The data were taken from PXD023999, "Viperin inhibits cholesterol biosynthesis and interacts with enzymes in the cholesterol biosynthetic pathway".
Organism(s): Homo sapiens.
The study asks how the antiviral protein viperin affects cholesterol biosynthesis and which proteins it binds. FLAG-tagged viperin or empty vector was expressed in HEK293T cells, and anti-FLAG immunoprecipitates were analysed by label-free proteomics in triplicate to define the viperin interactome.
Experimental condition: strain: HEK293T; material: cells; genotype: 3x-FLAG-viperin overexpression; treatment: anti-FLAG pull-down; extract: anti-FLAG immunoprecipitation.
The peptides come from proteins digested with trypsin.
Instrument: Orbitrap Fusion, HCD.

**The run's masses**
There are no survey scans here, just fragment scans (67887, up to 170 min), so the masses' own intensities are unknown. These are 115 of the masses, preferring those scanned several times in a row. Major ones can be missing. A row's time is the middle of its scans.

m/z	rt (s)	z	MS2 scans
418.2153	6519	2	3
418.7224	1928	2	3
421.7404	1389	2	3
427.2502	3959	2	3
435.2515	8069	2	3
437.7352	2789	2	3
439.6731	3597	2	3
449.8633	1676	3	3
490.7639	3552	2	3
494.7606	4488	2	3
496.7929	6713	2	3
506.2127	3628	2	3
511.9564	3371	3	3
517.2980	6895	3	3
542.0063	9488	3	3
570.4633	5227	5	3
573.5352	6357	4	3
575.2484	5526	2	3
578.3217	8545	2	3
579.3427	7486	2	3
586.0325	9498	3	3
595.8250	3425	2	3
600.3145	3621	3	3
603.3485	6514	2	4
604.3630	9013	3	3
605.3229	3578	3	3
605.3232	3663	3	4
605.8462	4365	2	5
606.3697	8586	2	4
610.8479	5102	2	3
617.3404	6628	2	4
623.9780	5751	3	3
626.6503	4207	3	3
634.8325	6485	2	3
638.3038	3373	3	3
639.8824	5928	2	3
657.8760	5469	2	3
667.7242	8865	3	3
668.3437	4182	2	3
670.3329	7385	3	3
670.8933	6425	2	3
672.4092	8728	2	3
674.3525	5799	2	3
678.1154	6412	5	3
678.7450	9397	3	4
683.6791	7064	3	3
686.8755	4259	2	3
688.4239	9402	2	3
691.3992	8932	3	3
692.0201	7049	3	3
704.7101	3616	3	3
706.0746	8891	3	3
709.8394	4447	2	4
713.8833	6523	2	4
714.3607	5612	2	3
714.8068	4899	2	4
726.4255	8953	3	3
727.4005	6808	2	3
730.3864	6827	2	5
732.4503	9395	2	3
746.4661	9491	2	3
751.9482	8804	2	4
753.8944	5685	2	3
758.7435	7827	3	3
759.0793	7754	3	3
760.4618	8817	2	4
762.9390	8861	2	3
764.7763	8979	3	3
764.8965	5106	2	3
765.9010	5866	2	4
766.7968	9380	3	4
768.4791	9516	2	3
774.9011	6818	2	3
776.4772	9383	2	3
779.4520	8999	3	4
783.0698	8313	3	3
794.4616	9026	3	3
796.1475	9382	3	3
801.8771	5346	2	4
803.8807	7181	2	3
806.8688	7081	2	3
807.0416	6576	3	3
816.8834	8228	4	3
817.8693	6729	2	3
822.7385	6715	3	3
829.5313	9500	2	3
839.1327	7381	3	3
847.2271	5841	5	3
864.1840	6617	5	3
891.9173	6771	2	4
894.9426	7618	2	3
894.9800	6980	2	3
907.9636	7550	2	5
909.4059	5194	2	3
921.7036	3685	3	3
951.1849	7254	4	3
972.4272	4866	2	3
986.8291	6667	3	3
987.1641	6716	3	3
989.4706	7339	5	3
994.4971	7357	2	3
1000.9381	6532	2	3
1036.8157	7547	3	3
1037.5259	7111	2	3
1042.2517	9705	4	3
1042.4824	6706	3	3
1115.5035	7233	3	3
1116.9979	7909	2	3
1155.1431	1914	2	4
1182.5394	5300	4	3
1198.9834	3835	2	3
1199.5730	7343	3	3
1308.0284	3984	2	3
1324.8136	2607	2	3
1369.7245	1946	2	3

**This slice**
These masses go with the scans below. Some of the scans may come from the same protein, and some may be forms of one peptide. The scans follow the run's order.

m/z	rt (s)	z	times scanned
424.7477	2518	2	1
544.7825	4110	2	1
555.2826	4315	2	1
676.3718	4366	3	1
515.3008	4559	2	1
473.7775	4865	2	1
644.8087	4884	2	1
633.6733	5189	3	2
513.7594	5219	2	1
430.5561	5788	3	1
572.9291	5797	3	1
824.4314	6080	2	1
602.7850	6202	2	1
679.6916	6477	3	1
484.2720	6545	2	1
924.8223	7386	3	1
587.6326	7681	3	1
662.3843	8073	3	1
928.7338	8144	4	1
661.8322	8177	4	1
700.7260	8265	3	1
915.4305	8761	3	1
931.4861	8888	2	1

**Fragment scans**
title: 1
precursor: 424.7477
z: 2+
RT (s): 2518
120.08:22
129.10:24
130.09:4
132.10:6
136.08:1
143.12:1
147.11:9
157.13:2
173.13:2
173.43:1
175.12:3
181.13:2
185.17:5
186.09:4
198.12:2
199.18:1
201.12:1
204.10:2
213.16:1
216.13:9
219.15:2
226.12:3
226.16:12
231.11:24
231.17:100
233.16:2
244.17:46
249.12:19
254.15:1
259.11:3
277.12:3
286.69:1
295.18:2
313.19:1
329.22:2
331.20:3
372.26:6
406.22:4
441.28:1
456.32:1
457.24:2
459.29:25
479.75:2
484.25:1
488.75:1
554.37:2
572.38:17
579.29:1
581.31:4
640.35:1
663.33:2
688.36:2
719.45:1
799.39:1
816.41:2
Identified fragments: 244.17 y2, 459.29 y4, 129.10 y1-H2O, 120.08 immonium F, 249.12 a2, 572.38 y5, 226.16 y2-H2O, 147.11 y1, 372.26 y3, 130.09 y1-NH3, 259.11 b2-H2O, 277.12 b2, 554.37 y5-H2O, 329.22 internal LSK, 286.69 y5++, 441.28 y4-H2O, 719.45 y6, 313.19 internal SKP
Candidate sequences:
- EFLSKPK (0.99)
From: Cytosolic phospholipase A2 (PLA2G4A, P47712)

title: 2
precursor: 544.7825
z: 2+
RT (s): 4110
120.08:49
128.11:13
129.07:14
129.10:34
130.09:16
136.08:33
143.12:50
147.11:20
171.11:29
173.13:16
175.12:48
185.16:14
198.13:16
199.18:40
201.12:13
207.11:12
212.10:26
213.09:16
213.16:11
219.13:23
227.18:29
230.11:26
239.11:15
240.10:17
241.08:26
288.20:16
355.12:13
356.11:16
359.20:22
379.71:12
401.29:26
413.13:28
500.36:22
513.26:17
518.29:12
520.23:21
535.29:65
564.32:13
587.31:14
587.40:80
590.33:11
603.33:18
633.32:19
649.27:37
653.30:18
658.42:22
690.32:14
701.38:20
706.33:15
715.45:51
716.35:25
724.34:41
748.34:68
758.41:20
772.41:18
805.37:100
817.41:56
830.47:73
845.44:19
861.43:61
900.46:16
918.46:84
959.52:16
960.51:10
Identified fragments: 805.37 y7, 918.46 y8, 748.34 y6, 143.12 a2, 175.12 y1, 171.11 b2, 633.32 y5, 518.29 y4
Candidate sequences:
- AVLGDDEITR (0.90)

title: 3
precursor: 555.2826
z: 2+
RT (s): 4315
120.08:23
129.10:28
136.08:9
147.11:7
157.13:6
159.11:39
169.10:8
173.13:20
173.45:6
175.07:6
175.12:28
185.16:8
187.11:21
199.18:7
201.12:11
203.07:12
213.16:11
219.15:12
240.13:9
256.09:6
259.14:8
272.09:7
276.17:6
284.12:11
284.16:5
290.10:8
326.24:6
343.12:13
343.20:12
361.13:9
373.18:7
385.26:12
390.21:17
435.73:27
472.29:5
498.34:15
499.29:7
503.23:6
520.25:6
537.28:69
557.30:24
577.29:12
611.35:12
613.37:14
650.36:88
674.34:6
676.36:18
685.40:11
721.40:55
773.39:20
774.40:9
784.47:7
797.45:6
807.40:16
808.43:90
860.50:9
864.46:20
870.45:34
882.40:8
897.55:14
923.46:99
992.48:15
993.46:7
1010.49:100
Identified fragments: 1010.49 y9, 923.46 y8, 808.43 y7, 650.36 y5, 537.28 y4, 721.40 y6, 159.11 a2, 175.12 y1, 120.08 immonium F, 187.11 b2, 390.21 y3, 992.48 y9-H2O, 203.07 internal SD, 284.12 b3-H2O, 361.13 internal SDSA, 169.10 b2-H2O, 259.14 y2-NH3, 290.10 internal SDS, 993.46 y9-NH3, 272.09 internal SDS-H2O, 373.18 y3-NH3, 276.17 y2, 175.07 internal SD-CO, 520.25 y4-NH3
Candidate sequences:
- VSDSALFNTR (0.99)
From: Cytosolic phospholipase A2 (PLA2G4A, P47712)

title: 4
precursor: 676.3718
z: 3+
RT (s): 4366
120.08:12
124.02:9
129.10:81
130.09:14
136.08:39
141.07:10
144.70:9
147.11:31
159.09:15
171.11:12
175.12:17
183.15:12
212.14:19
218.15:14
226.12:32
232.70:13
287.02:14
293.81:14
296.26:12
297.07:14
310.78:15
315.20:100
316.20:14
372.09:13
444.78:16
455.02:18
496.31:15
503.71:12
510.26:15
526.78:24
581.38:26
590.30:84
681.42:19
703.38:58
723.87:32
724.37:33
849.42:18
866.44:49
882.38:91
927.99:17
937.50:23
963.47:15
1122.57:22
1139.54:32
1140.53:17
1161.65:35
Identified fragments: 315.20 y3, 590.30 y6, 129.10 y1-H2O, 703.38 y7, 866.44 y8, 136.08 immonium Y, 1161.65 b11, 724.37 y14++ iso1, 723.87 y14++, 1139.54 y11, 226.12 internal PQ, 147.11 y1, 581.38 b5, 937.50 y9, 849.42 y8-NH3, 444.78 b8++, 130.09 y1-NH3, 218.15 y2
Candidate sequences:
- KVKPQPPLSDAYLSGMPAK (0.99)
From: Large proline-rich protein BAG6 (BAG6, P46379)

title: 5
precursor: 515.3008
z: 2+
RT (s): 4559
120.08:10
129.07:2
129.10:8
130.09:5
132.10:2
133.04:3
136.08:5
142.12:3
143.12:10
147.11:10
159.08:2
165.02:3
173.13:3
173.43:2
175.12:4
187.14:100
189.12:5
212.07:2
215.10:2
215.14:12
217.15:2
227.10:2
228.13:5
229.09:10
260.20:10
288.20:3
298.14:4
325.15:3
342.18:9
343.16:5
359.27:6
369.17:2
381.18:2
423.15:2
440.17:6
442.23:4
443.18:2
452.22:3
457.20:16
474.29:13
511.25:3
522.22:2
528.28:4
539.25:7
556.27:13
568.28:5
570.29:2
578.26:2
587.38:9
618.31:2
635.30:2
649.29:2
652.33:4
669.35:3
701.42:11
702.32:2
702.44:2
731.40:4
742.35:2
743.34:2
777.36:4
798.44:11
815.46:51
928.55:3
Identified fragments: 187.14 a2, 815.46 y7, 457.20 internal NNID, 474.29 y4, 215.14 b2, 701.42 y6, 798.44 y7-NH3, 147.11 y1, 260.20 y2, 229.09 internal NN, 342.18 internal LNN, 587.38 y5, 129.10 y1-H2O, 359.27 y3, 228.13 internal LN, 343.16 internal NID, 130.09 y1-NH3, 442.23 internal NIDV, 928.55 y8, 215.10 internal DV
Candidate sequences:
- TLNNIDVIK (0.99)
From: Cytosolic phospholipase A2 (PLA2G4A, P47712)

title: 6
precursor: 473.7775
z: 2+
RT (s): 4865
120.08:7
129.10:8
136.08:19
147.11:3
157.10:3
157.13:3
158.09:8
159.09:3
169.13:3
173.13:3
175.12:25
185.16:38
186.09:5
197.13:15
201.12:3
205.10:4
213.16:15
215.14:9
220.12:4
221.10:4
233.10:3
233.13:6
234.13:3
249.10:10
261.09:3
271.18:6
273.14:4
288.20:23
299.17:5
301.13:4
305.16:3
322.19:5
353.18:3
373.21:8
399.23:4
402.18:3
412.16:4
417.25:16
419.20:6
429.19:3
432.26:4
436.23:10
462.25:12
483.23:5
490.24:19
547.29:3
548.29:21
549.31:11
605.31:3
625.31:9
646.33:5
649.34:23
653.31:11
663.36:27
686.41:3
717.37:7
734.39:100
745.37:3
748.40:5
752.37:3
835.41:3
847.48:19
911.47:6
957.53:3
Identified fragments: 734.39 y6, 185.16 a2, 663.36 y5, 175.12 y1, 847.48 y7, 213.16 b2, 436.23 y3, 158.09 y1-NH3, 120.08 immonium F, 717.37 y6-NH3, 419.20 y3-NH3, 186.09 internal AN, 299.17 internal LAN, 646.33 y5-NH3, 322.19 y2, 305.16 y2-NH3
Candidate sequences:
- VLANINFR (0.99)
From: Cytosolic phospholipase A2 (PLA2G4A, P47712)

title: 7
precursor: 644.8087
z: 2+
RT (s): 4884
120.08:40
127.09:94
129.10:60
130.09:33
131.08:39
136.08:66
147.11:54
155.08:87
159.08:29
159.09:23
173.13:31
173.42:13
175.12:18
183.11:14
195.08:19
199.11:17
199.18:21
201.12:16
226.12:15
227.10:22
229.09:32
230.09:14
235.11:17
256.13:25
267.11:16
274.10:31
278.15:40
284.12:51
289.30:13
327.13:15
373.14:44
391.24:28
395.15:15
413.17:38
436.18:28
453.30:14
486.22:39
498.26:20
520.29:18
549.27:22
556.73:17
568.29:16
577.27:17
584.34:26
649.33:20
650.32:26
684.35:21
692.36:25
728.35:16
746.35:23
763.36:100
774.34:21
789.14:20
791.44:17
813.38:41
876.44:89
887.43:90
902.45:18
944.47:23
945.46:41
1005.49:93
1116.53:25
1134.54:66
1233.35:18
Identified fragments: 763.36 y6, 127.09 a2, 1005.49 y8, 876.44 y7, 155.08 b2, 1134.54 y9, 129.10 y1-H2O, 147.11 y1, 284.12 b3, 373.14 internal NEE, 278.15 y2, 486.22 internal EEIN, 413.17 b4, 130.09 y1-NH3, 391.24 y3, 256.13 a3, 1116.53 y9-H2O, 746.35 y6-NH3, 227.10 internal PE, 649.33 y5, 520.29 y4, 199.11 internal PE-CO, 395.15 b4-H2O
Candidate sequences:
- GPEEINEELMK (0.99)
From: Cytosolic phospholipase A2 (PLA2G4A, P47712)

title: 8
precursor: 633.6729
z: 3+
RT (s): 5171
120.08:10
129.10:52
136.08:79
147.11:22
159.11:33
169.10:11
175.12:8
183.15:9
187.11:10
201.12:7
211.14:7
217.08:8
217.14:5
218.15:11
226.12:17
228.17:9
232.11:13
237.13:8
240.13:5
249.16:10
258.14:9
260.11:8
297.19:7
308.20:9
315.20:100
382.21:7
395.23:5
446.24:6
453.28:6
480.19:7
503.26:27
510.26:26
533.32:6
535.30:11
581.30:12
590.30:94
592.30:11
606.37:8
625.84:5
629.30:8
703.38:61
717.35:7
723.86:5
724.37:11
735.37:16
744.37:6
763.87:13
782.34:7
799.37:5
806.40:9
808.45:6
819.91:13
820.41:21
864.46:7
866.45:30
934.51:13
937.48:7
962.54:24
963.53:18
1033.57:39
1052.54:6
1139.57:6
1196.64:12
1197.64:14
Against scan 4, the neutral mass is about 128.10 Da lighter. The peaks in common include that scan's y1, y2, y3, y6, y7, y8 and y9. Moved by the same mass: scan 4's b5 to 453.28 (b4 here), b11 to 1033.57 (b10 here).
Identified fragments: 315.20 y3, 590.30 y6, 136.08 immonium Y, 703.38 y7, 129.10 y1-H2O, 1033.57 b10, 866.45 y8, 503.26 y5, 510.26 internal PPLSD, 962.54 b9, 147.11 y1, 226.12 internal PQ, 1197.64 b11 iso1, 1196.64 b11, 218.15 y2, 169.10 internal PA, 308.20 b3-NH3, 258.14 internal LSG, 228.17 b2, 297.19 y3-H2O, 211.14 b2-NH3, 201.12 y2-NH3, 937.48 y9, 446.24 y4, 453.28 b4, 395.23 internal PPLS, 240.13 internal LSG-H2O
Candidate sequences:
- VKPQPPLSDAYLSGMPAK (0.99)
From: Large proline-rich protein BAG6 (BAG6, P46379)

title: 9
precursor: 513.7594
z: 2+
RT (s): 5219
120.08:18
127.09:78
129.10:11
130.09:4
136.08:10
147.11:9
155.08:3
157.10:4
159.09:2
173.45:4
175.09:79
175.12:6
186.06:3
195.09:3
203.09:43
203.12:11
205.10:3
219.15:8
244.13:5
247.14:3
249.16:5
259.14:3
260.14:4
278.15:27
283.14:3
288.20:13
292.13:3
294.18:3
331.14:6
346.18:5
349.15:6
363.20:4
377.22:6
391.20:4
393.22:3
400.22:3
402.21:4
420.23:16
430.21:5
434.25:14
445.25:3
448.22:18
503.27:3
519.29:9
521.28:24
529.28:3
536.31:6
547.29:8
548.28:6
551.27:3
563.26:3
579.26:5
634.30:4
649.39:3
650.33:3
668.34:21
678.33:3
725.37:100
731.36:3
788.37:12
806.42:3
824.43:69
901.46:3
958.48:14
Identified fragments: 725.37 y7, 175.09 a2, 824.43 y8, 203.09 b2, 278.15 y2, 521.28 y5, 668.34 y6, 120.08 immonium F, 434.25 y4, 129.10 y1-H2O, 147.11 y1, 349.15 internal GFSG, 377.22 y3, 244.13 internal SGV, 130.09 y1-NH3, 260.14 y2-H2O, 391.20 internal VGFS, 157.10 internal VG, 503.27 y5-H2O, 292.13 internal GFS, 806.42 y8-H2O, 731.36 b8-H2O, 650.33 y6-H2O, 205.10 internal GF
Candidate sequences:
- AMVGFSGVMK (0.99)
From: Cytosolic phospholipase A2 (PLA2G4A, P47712)

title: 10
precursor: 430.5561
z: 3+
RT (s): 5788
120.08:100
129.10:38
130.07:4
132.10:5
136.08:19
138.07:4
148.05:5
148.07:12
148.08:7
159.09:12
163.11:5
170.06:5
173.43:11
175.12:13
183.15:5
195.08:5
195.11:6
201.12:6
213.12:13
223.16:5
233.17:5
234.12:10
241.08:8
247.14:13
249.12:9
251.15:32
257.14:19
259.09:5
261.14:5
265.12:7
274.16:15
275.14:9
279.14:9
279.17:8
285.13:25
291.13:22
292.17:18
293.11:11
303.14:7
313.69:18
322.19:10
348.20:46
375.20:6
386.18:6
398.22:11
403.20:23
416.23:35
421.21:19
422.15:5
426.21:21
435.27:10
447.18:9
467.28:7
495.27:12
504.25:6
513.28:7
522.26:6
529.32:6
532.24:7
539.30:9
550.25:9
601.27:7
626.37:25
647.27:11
Identified fragments: 120.08 immonium F, 348.20 internal PLH, 416.23 y3, 626.37 y5, 403.20 b3-H2O, 421.21 b3, 136.08 immonium Y, 292.17 b2, 313.69 y5++, 274.16 b2-H2O, 495.27 internal PLHF, 398.22 y3-H2O, 647.27 b5-NH3, 550.25 b4, 275.14 b2-NH3, 279.17 y2, 532.24 b4-H2O, 522.26 a4, 529.32 y4, 132.10 y1
Candidate sequences:
- KYEENPLHFL (0.99)
From: Cytosolic phospholipase A2 (PLA2G4A, P47712)

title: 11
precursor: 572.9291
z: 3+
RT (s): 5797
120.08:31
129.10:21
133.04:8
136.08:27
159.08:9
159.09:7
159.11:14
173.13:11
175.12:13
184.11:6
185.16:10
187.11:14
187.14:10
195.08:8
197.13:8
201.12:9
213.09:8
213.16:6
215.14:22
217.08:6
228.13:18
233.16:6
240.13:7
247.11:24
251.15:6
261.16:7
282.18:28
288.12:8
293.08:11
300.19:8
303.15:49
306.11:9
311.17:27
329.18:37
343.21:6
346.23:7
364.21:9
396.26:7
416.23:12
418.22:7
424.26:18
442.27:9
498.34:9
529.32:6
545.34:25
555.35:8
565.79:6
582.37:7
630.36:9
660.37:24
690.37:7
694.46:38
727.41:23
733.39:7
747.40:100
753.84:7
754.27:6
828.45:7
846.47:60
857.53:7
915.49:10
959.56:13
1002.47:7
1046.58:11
Identified fragments: 303.15 y2, 120.08 immonium F, 727.41 y6, 416.23 y3, 630.36 y5, 364.21 y6++, 133.04 immonium C(cam), 195.08 b2-NH3, 1002.47 y8, 184.11 a2, 565.79 y9++, 529.32 y4
Candidate sequences:
- NPDMEKDC(cam)PTIIHF (0.99)
From: Cytosolic phospholipase A2 (PLA2G4A, P47712)

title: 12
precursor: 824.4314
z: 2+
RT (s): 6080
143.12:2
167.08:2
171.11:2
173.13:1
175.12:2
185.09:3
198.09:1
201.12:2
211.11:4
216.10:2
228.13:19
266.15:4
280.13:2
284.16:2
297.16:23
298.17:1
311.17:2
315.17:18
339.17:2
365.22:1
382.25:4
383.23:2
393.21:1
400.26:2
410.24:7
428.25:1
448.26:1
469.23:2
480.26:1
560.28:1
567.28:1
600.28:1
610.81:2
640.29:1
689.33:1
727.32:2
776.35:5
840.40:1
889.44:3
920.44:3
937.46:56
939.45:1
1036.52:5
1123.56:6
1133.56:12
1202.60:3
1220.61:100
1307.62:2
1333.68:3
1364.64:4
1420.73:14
Identified fragments: 1220.61 y11, 937.46 y8, 297.16 b3-H2O, 228.13 b2, 315.17 b3, 1420.73 y13, 410.24 b4-H2O, 1123.56 y10, 1036.52 y9, 266.15 internal PSV-H2O, 211.11 b2-NH3, 920.44 y8-NH3, 1202.60 y11-H2O, 185.09 internal PS, 175.12 y1, 284.16 internal PSV, 400.26 a4, 727.32 y6, 610.81 y11++, 167.08 internal PS-H2O, 469.23 y8++, 216.10 internal QS, 201.12 internal SL, 173.13 internal SL-CO, 840.40 y7, 640.29 y5, 480.26 y4, 198.09 internal QS-H2O, 600.28 internal PLSC(cam)AA, 428.25 b4
Candidate sequences:
- VQSLPSVPLSC(cam)AAYR (0.99)
From: Patatin-like phospholipase domain-containing protein 2 (PNPLA2, Q96AD5)

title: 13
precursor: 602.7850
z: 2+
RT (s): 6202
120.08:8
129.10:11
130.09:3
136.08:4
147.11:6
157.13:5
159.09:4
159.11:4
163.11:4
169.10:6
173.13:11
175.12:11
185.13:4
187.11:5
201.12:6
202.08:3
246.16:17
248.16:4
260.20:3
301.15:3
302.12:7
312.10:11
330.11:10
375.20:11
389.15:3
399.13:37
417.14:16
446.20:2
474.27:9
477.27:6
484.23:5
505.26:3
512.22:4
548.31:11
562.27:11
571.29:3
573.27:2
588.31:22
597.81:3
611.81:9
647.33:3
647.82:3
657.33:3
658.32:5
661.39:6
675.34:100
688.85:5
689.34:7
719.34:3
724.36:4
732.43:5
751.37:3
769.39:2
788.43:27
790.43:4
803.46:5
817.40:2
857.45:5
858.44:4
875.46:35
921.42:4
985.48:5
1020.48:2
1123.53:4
Identified fragments: 675.34 y6, 399.13 b4-H2O, 875.46 y8, 788.43 y7, 588.31 y5, 246.16 y2, 417.14 b4, 312.10 b3-H2O, 375.20 y3, 173.13 internal SL-CO, 175.12 y1, 330.11 b3, 474.27 y4, 302.12 a3, 201.12 internal SL, 169.10 internal SV-H2O, 857.45 y8-H2O, 658.32 y6-NH3, 187.11 internal SV, 858.44 y8-NH3, 159.11 internal SV-CO, 512.22 b5-H2O, 301.15 internal SNV, 389.15 a4, 202.08 internal SN, 657.33 y6-H2O, 571.29 y5-NH3
Candidate sequences:
- C(pyrocam)SVSLSNVEAR (0.70)
- something else (0.30)
From: Cytosolic phospholipase A2 (PLA2G4A, P47712), if the peptide is right

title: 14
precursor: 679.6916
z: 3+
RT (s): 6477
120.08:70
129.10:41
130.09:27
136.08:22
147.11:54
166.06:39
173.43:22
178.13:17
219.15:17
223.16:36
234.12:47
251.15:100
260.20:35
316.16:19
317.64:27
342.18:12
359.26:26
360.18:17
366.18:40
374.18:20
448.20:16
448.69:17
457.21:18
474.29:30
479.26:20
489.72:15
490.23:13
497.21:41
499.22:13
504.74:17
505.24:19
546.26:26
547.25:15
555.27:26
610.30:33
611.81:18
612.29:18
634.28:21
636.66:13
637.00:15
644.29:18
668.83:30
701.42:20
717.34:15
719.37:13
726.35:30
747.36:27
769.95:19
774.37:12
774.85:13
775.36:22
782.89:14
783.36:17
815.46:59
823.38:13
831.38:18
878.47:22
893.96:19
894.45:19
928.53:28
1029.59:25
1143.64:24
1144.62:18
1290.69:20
Compared with scan 5, this peptide measures about 1007.47 Da heavier. Recurring here: scan 5's y1, y2, y3, y4, y6 and y7.
Identified fragments: 251.15 b2, 120.08 immonium F, 815.46 y7, 147.11 y1, 129.10 y1-H2O, 366.18 b3, 223.16 a2, 260.20 y2, 610.30 b5, 474.29 y4, 668.83 b11++, 747.36 b6, 130.09 y1-NH3, 359.26 y3, 555.27 b9++, 546.26 b9-H2O++, 1029.59 y9, 1143.64 y10, 479.26 b4, 701.42 y6, 1290.69 y11, 374.18 b6++, 893.96 y15++, 505.24 b8++ iso1, 611.81 b10++, 457.21 internal NNID, 831.38 b14-NH3++, 504.74 b8++, 717.34 b12-NH3++, 719.37 a6, 342.18 internal LNN
Candidate sequences:
- LHDLMHFNTLNNIDVIK (0.99)
From: Cytosolic phospholipase A2 (PLA2G4A, P47712)

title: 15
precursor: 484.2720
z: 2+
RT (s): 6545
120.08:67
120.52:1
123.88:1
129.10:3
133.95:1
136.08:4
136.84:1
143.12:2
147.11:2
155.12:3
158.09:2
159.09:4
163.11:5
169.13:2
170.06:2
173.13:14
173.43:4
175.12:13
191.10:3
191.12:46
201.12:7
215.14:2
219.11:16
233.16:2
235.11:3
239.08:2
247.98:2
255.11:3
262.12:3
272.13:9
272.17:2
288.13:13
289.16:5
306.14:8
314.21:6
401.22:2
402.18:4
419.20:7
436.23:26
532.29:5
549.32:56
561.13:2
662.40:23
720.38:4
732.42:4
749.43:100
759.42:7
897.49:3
Identified fragments: 749.43 y6, 120.08 immonium F, 549.32 y4, 191.12 a2, 436.23 y3, 662.40 y5, 219.11 b2, 173.13 internal SI-CO, 288.13 b3-H2O, 175.12 y1, 272.13 y2-NH3, 306.14 b3, 201.12 internal SI, 419.20 y3-NH3, 314.21 internal SIL, 532.29 y4-NH3, 289.16 y2, 262.12 internal FN, 235.11 internal FS, 401.22 b4-H2O, 158.09 y1-NH3
Candidate sequences:
- AFSILFNR (0.99)
From: Cytosolic phospholipase A2 (PLA2G4A, P47712)

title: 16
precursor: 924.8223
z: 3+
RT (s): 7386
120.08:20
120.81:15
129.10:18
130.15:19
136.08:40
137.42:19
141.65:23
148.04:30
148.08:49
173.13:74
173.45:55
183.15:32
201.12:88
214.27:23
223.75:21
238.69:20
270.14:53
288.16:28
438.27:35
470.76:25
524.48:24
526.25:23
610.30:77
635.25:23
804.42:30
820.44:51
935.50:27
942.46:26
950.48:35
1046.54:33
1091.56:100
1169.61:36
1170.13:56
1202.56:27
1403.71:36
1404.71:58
Identified fragments: -
Candidate sequences: unassigned
A peptide near this m/z would explain some peaks: SLSFPILNPALSQPSQPSSPLPGSHGR (3+, m/z 924.49): 201.12 b2, 288.16 b3, 610.30 y6, 820.44 y8, 1091.56 y11, 1403.71 y14

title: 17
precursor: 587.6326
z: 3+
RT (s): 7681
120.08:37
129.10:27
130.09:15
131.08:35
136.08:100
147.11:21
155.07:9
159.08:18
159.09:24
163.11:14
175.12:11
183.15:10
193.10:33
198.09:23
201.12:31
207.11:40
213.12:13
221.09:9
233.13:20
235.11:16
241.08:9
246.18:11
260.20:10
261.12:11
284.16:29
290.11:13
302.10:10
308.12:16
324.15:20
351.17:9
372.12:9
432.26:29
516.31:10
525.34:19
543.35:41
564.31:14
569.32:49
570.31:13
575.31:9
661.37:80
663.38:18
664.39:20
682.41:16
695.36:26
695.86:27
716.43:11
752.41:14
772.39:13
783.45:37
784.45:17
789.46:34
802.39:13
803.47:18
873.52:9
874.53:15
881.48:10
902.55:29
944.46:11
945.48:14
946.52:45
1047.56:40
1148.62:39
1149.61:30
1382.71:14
Identified fragments: 661.37 y5, 120.08 immonium F, 789.46 y6, 902.55 y7, 695.86 y11++ iso1, 695.36 y11++, 159.09 immonium W, 564.31 y4, 175.12 y1, 241.08 b2-H2O
Candidate sequences:
- EELGDEWLKPELFR (0.90)
From: Deoxyribose-phosphate aldolase (DERA, Q9Y315)

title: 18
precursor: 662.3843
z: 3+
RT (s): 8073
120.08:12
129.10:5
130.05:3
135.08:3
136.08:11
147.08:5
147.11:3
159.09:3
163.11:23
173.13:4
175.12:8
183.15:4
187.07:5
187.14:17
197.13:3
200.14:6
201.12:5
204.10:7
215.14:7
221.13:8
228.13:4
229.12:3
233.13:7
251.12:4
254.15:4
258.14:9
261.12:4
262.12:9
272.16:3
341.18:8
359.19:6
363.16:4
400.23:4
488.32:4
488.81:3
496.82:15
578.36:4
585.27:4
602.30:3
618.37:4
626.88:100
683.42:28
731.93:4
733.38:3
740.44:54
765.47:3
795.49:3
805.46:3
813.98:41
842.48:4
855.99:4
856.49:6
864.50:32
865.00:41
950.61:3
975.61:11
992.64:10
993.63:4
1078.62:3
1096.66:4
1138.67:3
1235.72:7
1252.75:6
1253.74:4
Identified fragments: 626.88 y10++, 740.44 y12++, 813.98 y13++, 865.00 y14++ iso1, 864.50 y14++, 683.42 y11++, 187.14 internal LT-CO, 496.82 y8++, 120.08 immonium F, 975.61 y8-NH3, 136.08 immonium Y, 992.64 y8, 258.14 b3, 262.12 internal FN, 341.18 b4-H2O, 175.12 y1, 233.13 internal PY-CO, 215.14 internal LT, 1235.72 y10-NH3, 1252.75 y10, 200.14 internal NL-CO, 856.49 y14-NH3++ iso1, 359.19 b4, 261.12 internal PY, 855.99 y14-NH3++, 228.13 internal NL, 578.36 y9++, 254.15 internal GLT-H2O, 400.23 y3, 363.16 internal TFN, 731.93 y12-NH3++, 618.37 y10-NH3++, 805.46 y13-NH3++, 1138.67 y9-NH3, 272.16 internal GLT, 765.47 y6-NH3, 733.38 b7, 197.13 internal LT-H2O
Candidate sequences:
- SGLTFNLPYPLILRPQR (0.99)
From: Cytosolic phospholipase A2 (PLA2G4A, P47712)

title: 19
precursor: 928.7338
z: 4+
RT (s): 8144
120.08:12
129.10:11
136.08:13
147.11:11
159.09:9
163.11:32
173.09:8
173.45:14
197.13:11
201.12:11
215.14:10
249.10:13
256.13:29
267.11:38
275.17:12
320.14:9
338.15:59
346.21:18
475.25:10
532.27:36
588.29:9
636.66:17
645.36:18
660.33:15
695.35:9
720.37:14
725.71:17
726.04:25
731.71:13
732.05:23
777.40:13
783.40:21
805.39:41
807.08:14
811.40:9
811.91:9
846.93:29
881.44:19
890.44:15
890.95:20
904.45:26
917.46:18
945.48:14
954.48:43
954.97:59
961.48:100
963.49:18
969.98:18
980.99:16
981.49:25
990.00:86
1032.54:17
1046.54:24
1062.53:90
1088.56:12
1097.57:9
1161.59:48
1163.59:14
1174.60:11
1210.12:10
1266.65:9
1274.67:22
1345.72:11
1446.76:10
Identified fragments: 961.48 y10, 1062.53 y11, 990.00 b20++, 954.97 b19++ iso1, 338.15 b3, 1161.59 y12, 954.48 b19++, 805.39 y8, 267.11 b2, 532.27 y6, 846.93 b16++, 904.45 y9, 981.49 b20-NH3++, 1046.54 b21++, 732.05 b22+++ iso1, 1274.67 y13, 890.95 b17++ iso1, 881.44 b17-H2O++, 917.46 b18-NH3++, 346.21 y4, 645.36 y7, 636.66 b19+++, 1032.54 b10-H2O, 980.99 b20-H2O++, 890.44 b17++, 660.33 b20+++, 945.48 b19-H2O++, 731.71 b22+++, 249.10 b2-H2O, 136.08 immonium Y, 275.17 y3, 120.08 immonium F, 1088.56 b22-NH3++, 129.10 y1-H2O, 1174.60 b24-NH3++, 197.13 internal LT-H2O, 147.11 y1, 201.12 y2-NH3, 1345.72 y14, 475.25 y5, 1210.12 b25-NH3++, 1446.76 y15, 215.14 internal LT, 811.40 b15++, 695.35 b6, 320.14 b3-H2O, 1266.65 b26-NH3++, 173.09 internal AT
Candidate sequences:
- EHAPFLVANATHIYGASAGALTATALVTGVC(cam)LGEAGAK as its M+2 isotope (0.99)
From: Patatin-like phospholipase domain-containing protein 2 (PNPLA2, Q96AD5)

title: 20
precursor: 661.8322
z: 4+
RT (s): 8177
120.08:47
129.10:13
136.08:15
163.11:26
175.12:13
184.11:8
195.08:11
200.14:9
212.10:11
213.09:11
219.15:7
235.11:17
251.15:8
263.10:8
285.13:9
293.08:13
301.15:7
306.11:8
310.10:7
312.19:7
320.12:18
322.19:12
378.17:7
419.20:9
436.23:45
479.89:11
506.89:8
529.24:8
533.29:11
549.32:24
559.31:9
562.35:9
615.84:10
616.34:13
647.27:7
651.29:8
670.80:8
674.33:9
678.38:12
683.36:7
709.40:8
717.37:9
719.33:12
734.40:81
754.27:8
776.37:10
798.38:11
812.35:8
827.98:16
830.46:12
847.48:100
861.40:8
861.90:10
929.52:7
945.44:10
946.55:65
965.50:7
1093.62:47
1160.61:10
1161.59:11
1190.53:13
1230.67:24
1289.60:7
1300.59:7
Against scan 6, the neutral mass is about 1697.76 Da heavier. Shared peaks include that scan's y1, y2, y3, y6 and y7.
Identified fragments: 847.48 y7, 734.40 y6, 946.55 y8, 1093.62 y9, 120.08 immonium F, 436.23 y3, 549.32 y4, 1230.67 y10, 827.98 y14++, 175.12 y1, 616.34 y10++ iso1, 322.19 y2, 213.09 internal PD, 195.08 b2-NH3, 212.10 b2, 615.84 y10++, 285.13 internal HF, 419.20 y3-NH3, 717.37 y6-NH3, 184.11 a2, 251.15 internal IH, 709.40 internal PTIIHF, 929.52 y8-NH3, 965.50 y16++, 312.19 internal PTI, 310.10 b3-NH3
Candidate sequences:
- NPDMEKDC(cam)PTIIHFVLANINFR (0.99)
From: Cytosolic phospholipase A2 (PLA2G4A, P47712)

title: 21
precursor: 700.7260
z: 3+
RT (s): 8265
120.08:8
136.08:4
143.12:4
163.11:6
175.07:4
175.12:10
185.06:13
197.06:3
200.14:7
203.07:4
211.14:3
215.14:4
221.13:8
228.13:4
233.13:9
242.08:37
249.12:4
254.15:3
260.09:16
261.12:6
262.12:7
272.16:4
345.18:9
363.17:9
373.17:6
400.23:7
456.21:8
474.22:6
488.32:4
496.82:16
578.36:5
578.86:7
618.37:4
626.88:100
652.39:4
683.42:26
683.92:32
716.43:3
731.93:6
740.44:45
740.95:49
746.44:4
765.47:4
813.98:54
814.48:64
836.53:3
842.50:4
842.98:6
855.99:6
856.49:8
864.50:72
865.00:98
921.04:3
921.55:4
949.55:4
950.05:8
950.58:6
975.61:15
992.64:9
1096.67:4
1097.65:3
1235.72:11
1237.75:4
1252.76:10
Against scan 18, the neutral mass is about 115.03 Da heavier. The peaks in common include that scan's y8++, y9++, y10, y10++, y11++, y12++, y13++ and y14++. Shifted by that mass: that scan's b3 to 373.17 (b4 here), b4 to 474.22 (b5 here).
Identified fragments: 626.88 y10++, 865.00 y14++ iso1, 864.50 y14++, 814.48 y13++ iso1, 813.98 y13++, 740.95 y12++ iso1, 740.44 y12++, 242.08 b3-H2O, 683.92 y11++ iso1, 683.42 y11++, 260.09 b3, 496.82 y8++, 975.61 y8-NH3, 185.06 b2-H2O, 1235.72 y10-NH3, 175.12 y1, 1252.76 y10, 363.17 internal TFN, 992.64 y8, 345.18 a4, 233.13 internal PY-CO, 856.49 y14-NH3++ iso1, 950.05 y16++ iso1, 221.13 internal TF-CO, 120.08 immonium F, 456.21 b5-H2O, 262.12 internal FN, 200.14 internal NL-CO, 400.23 y3, 578.86 y9++ iso1, 474.22 b5, 731.93 y12-NH3++, 261.12 internal PY, 373.17 b4, 855.99 y14-NH3++, 578.36 y9++, 215.14 internal LT, 175.07 a2, 272.16 internal GLT, 249.12 internal TF, 949.55 y16++, 203.07 b2, 618.37 y10-NH3++, 765.47 y6-NH3, 228.13 internal NL, 652.39 y5-NH3, 136.08 immonium Y, 211.14 internal LP, 921.04 y15++, 254.15 internal GLT-H2O
Candidate sequences:
- DSGLTFNLPYPLILRPQR (0.99)
From: Cytosolic phospholipase A2 (PLA2G4A, P47712)

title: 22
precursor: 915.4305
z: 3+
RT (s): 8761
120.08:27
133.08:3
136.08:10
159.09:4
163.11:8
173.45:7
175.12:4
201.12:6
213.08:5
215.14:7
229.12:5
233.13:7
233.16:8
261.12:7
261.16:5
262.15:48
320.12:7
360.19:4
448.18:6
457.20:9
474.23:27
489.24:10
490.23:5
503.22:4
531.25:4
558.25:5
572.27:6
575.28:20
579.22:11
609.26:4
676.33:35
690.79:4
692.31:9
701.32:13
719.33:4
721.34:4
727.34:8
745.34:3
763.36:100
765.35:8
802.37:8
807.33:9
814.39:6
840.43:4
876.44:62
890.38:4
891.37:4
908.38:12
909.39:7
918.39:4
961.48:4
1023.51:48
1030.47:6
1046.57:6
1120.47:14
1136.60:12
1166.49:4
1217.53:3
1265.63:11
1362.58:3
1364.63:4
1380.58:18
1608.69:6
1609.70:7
Identified fragments: 763.36 y7, 876.44 y8, 262.15 y2, 1023.51 y9, 676.33 y6, 474.23 y4, 120.08 immonium F, 575.28 y5, 1380.58 b13, 1120.47 b11, 701.32 internal PDPYVE, 908.38 b9, 1136.60 y10, 579.22 b6, 1265.63 y11, 489.24 internal PYVE, 136.08 immonium Y, 692.31 b7, 807.33 b8, 457.20 y4-NH3, 233.16 internal LF-CO, 233.13 internal PY-CO, 320.12 internal FGD, 261.12 internal PY, 1609.70 b15 iso1, 448.18 b5, 572.27 internal PDPYV, 1608.69 b15, 201.12 internal IS, 261.16 internal LF, 229.12 internal LD, 558.25 y5-NH3, 213.08 internal PD, 175.12 y1, 890.38 b9-H2O, 360.19 internal PYV, 1362.58 b13-H2O, 1217.53 b12, 745.34 y7-H2O
Candidate sequences:
- GAFGDMLDTPDPYVELFISTTPDSR (0.99)
From: Cytosolic phospholipase A2 (PLA2G4A, P47712)

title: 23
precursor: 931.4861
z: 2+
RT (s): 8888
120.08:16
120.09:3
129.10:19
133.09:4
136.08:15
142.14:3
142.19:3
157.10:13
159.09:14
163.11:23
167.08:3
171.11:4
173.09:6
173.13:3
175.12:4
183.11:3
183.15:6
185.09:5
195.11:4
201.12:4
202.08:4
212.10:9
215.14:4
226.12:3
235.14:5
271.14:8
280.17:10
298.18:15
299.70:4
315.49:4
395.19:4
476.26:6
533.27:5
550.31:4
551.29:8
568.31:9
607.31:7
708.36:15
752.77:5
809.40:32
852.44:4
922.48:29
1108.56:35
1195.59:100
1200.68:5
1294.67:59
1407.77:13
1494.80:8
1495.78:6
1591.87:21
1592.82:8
Identified fragments: 1195.59 y10, 1294.67 y11, 1108.56 y9, 809.40 y7, 922.48 y8, 129.10 a2, 298.18 internal PSL, 708.36 y6, 159.09 immonium W, 1407.77 y12, 157.10 b2, 280.17 internal PSL-H2O, 212.10 internal NP, 568.31 b6, 271.14 b3, 551.29 b6-NH3, 1494.80 y13, 607.31 y5, 476.26 y4, 185.09 internal PS, 550.31 b6-H2O, 201.12 internal SL, 215.14 internal LT, 171.11 internal GL, 175.12 y1, 167.08 internal PS-H2O, 183.11 internal SL-H2O, 173.13 internal SL-CO
Candidate sequences:
- GVNPSLVSWLTTMMGLR (0.99)
From: Large proline-rich protein BAG6 (BAG6, P46379)

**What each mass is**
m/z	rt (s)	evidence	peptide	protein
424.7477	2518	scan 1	EFLSKPK	PLA2G4A
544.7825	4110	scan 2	AVLGDDEITR	-
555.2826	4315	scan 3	VSDSALFNTR	PLA2G4A
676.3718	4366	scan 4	KVKPQPPLSDAYLSGMPAK	BAG6
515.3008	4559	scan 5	TLNNIDVIK	PLA2G4A
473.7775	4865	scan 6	VLANINFR	PLA2G4A
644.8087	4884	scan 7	GPEEINEELMK	PLA2G4A
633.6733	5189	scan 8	VKPQPPLSDAYLSGMPAK	BAG6
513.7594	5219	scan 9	AMVGFSGVMK	PLA2G4A
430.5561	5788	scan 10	KYEENPLHFL	PLA2G4A
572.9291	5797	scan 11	NPDMEKDC(cam)PTIIHF	PLA2G4A
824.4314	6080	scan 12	VQSLPSVPLSC(cam)AAYR	PNPLA2
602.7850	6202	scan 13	C(pyrocam)SVSLSNVEAR (uncertain)	PLA2G4A, if the peptide is right
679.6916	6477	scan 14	LHDLMHFNTLNNIDVIK	PLA2G4A
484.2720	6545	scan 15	AFSILFNR	PLA2G4A
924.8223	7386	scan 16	unknown	-
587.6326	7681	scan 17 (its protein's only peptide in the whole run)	EELGDEWLKPELFR	DERA (rests on one peptide)
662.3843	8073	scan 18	SGLTFNLPYPLILRPQR	PLA2G4A
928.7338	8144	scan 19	EHAPFLVANATHIYGASAGALTATALVTGVC(cam)LGEAGAK as its M+2 isotope	PNPLA2
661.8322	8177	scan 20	NPDMEKDC(cam)PTIIHFVLANINFR	PLA2G4A
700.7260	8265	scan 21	DSGLTFNLPYPLILRPQR	PLA2G4A
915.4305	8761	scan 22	GAFGDMLDTPDPYVELFISTTPDSR	PLA2G4A
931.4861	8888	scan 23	GVNPSLVSWLTTMMGLR	BAG6

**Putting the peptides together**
- Scans 1, 3, 5, 6, 7, 9, 10, 11, 14, 15, 18, 20, 21 and 22: 14 peptides of Cytosolic phospholipase A2 (PLA2G4A, P47712). These scans cover residues 33-57, 201-210, 247-257, 380-389, 396-403, 473-482, 549-566, 627-648, 693-709 and 742-748 of its 749 residues. Scan 13 may belong here too.
- Scans 4, 8 and 23: 3 peptides of Large proline-rich protein BAG6 (BAG6, P46379). These scans cover residues 905-921 and 1031-1049 of its 1132 residues.
- Scans 12 and 19: 2 peptides of Patatin-like phospholipase domain-containing protein 2 (PNPLA2, Q96AD5). These scans cover residues 31-68 and 402-416 of its 504 residues.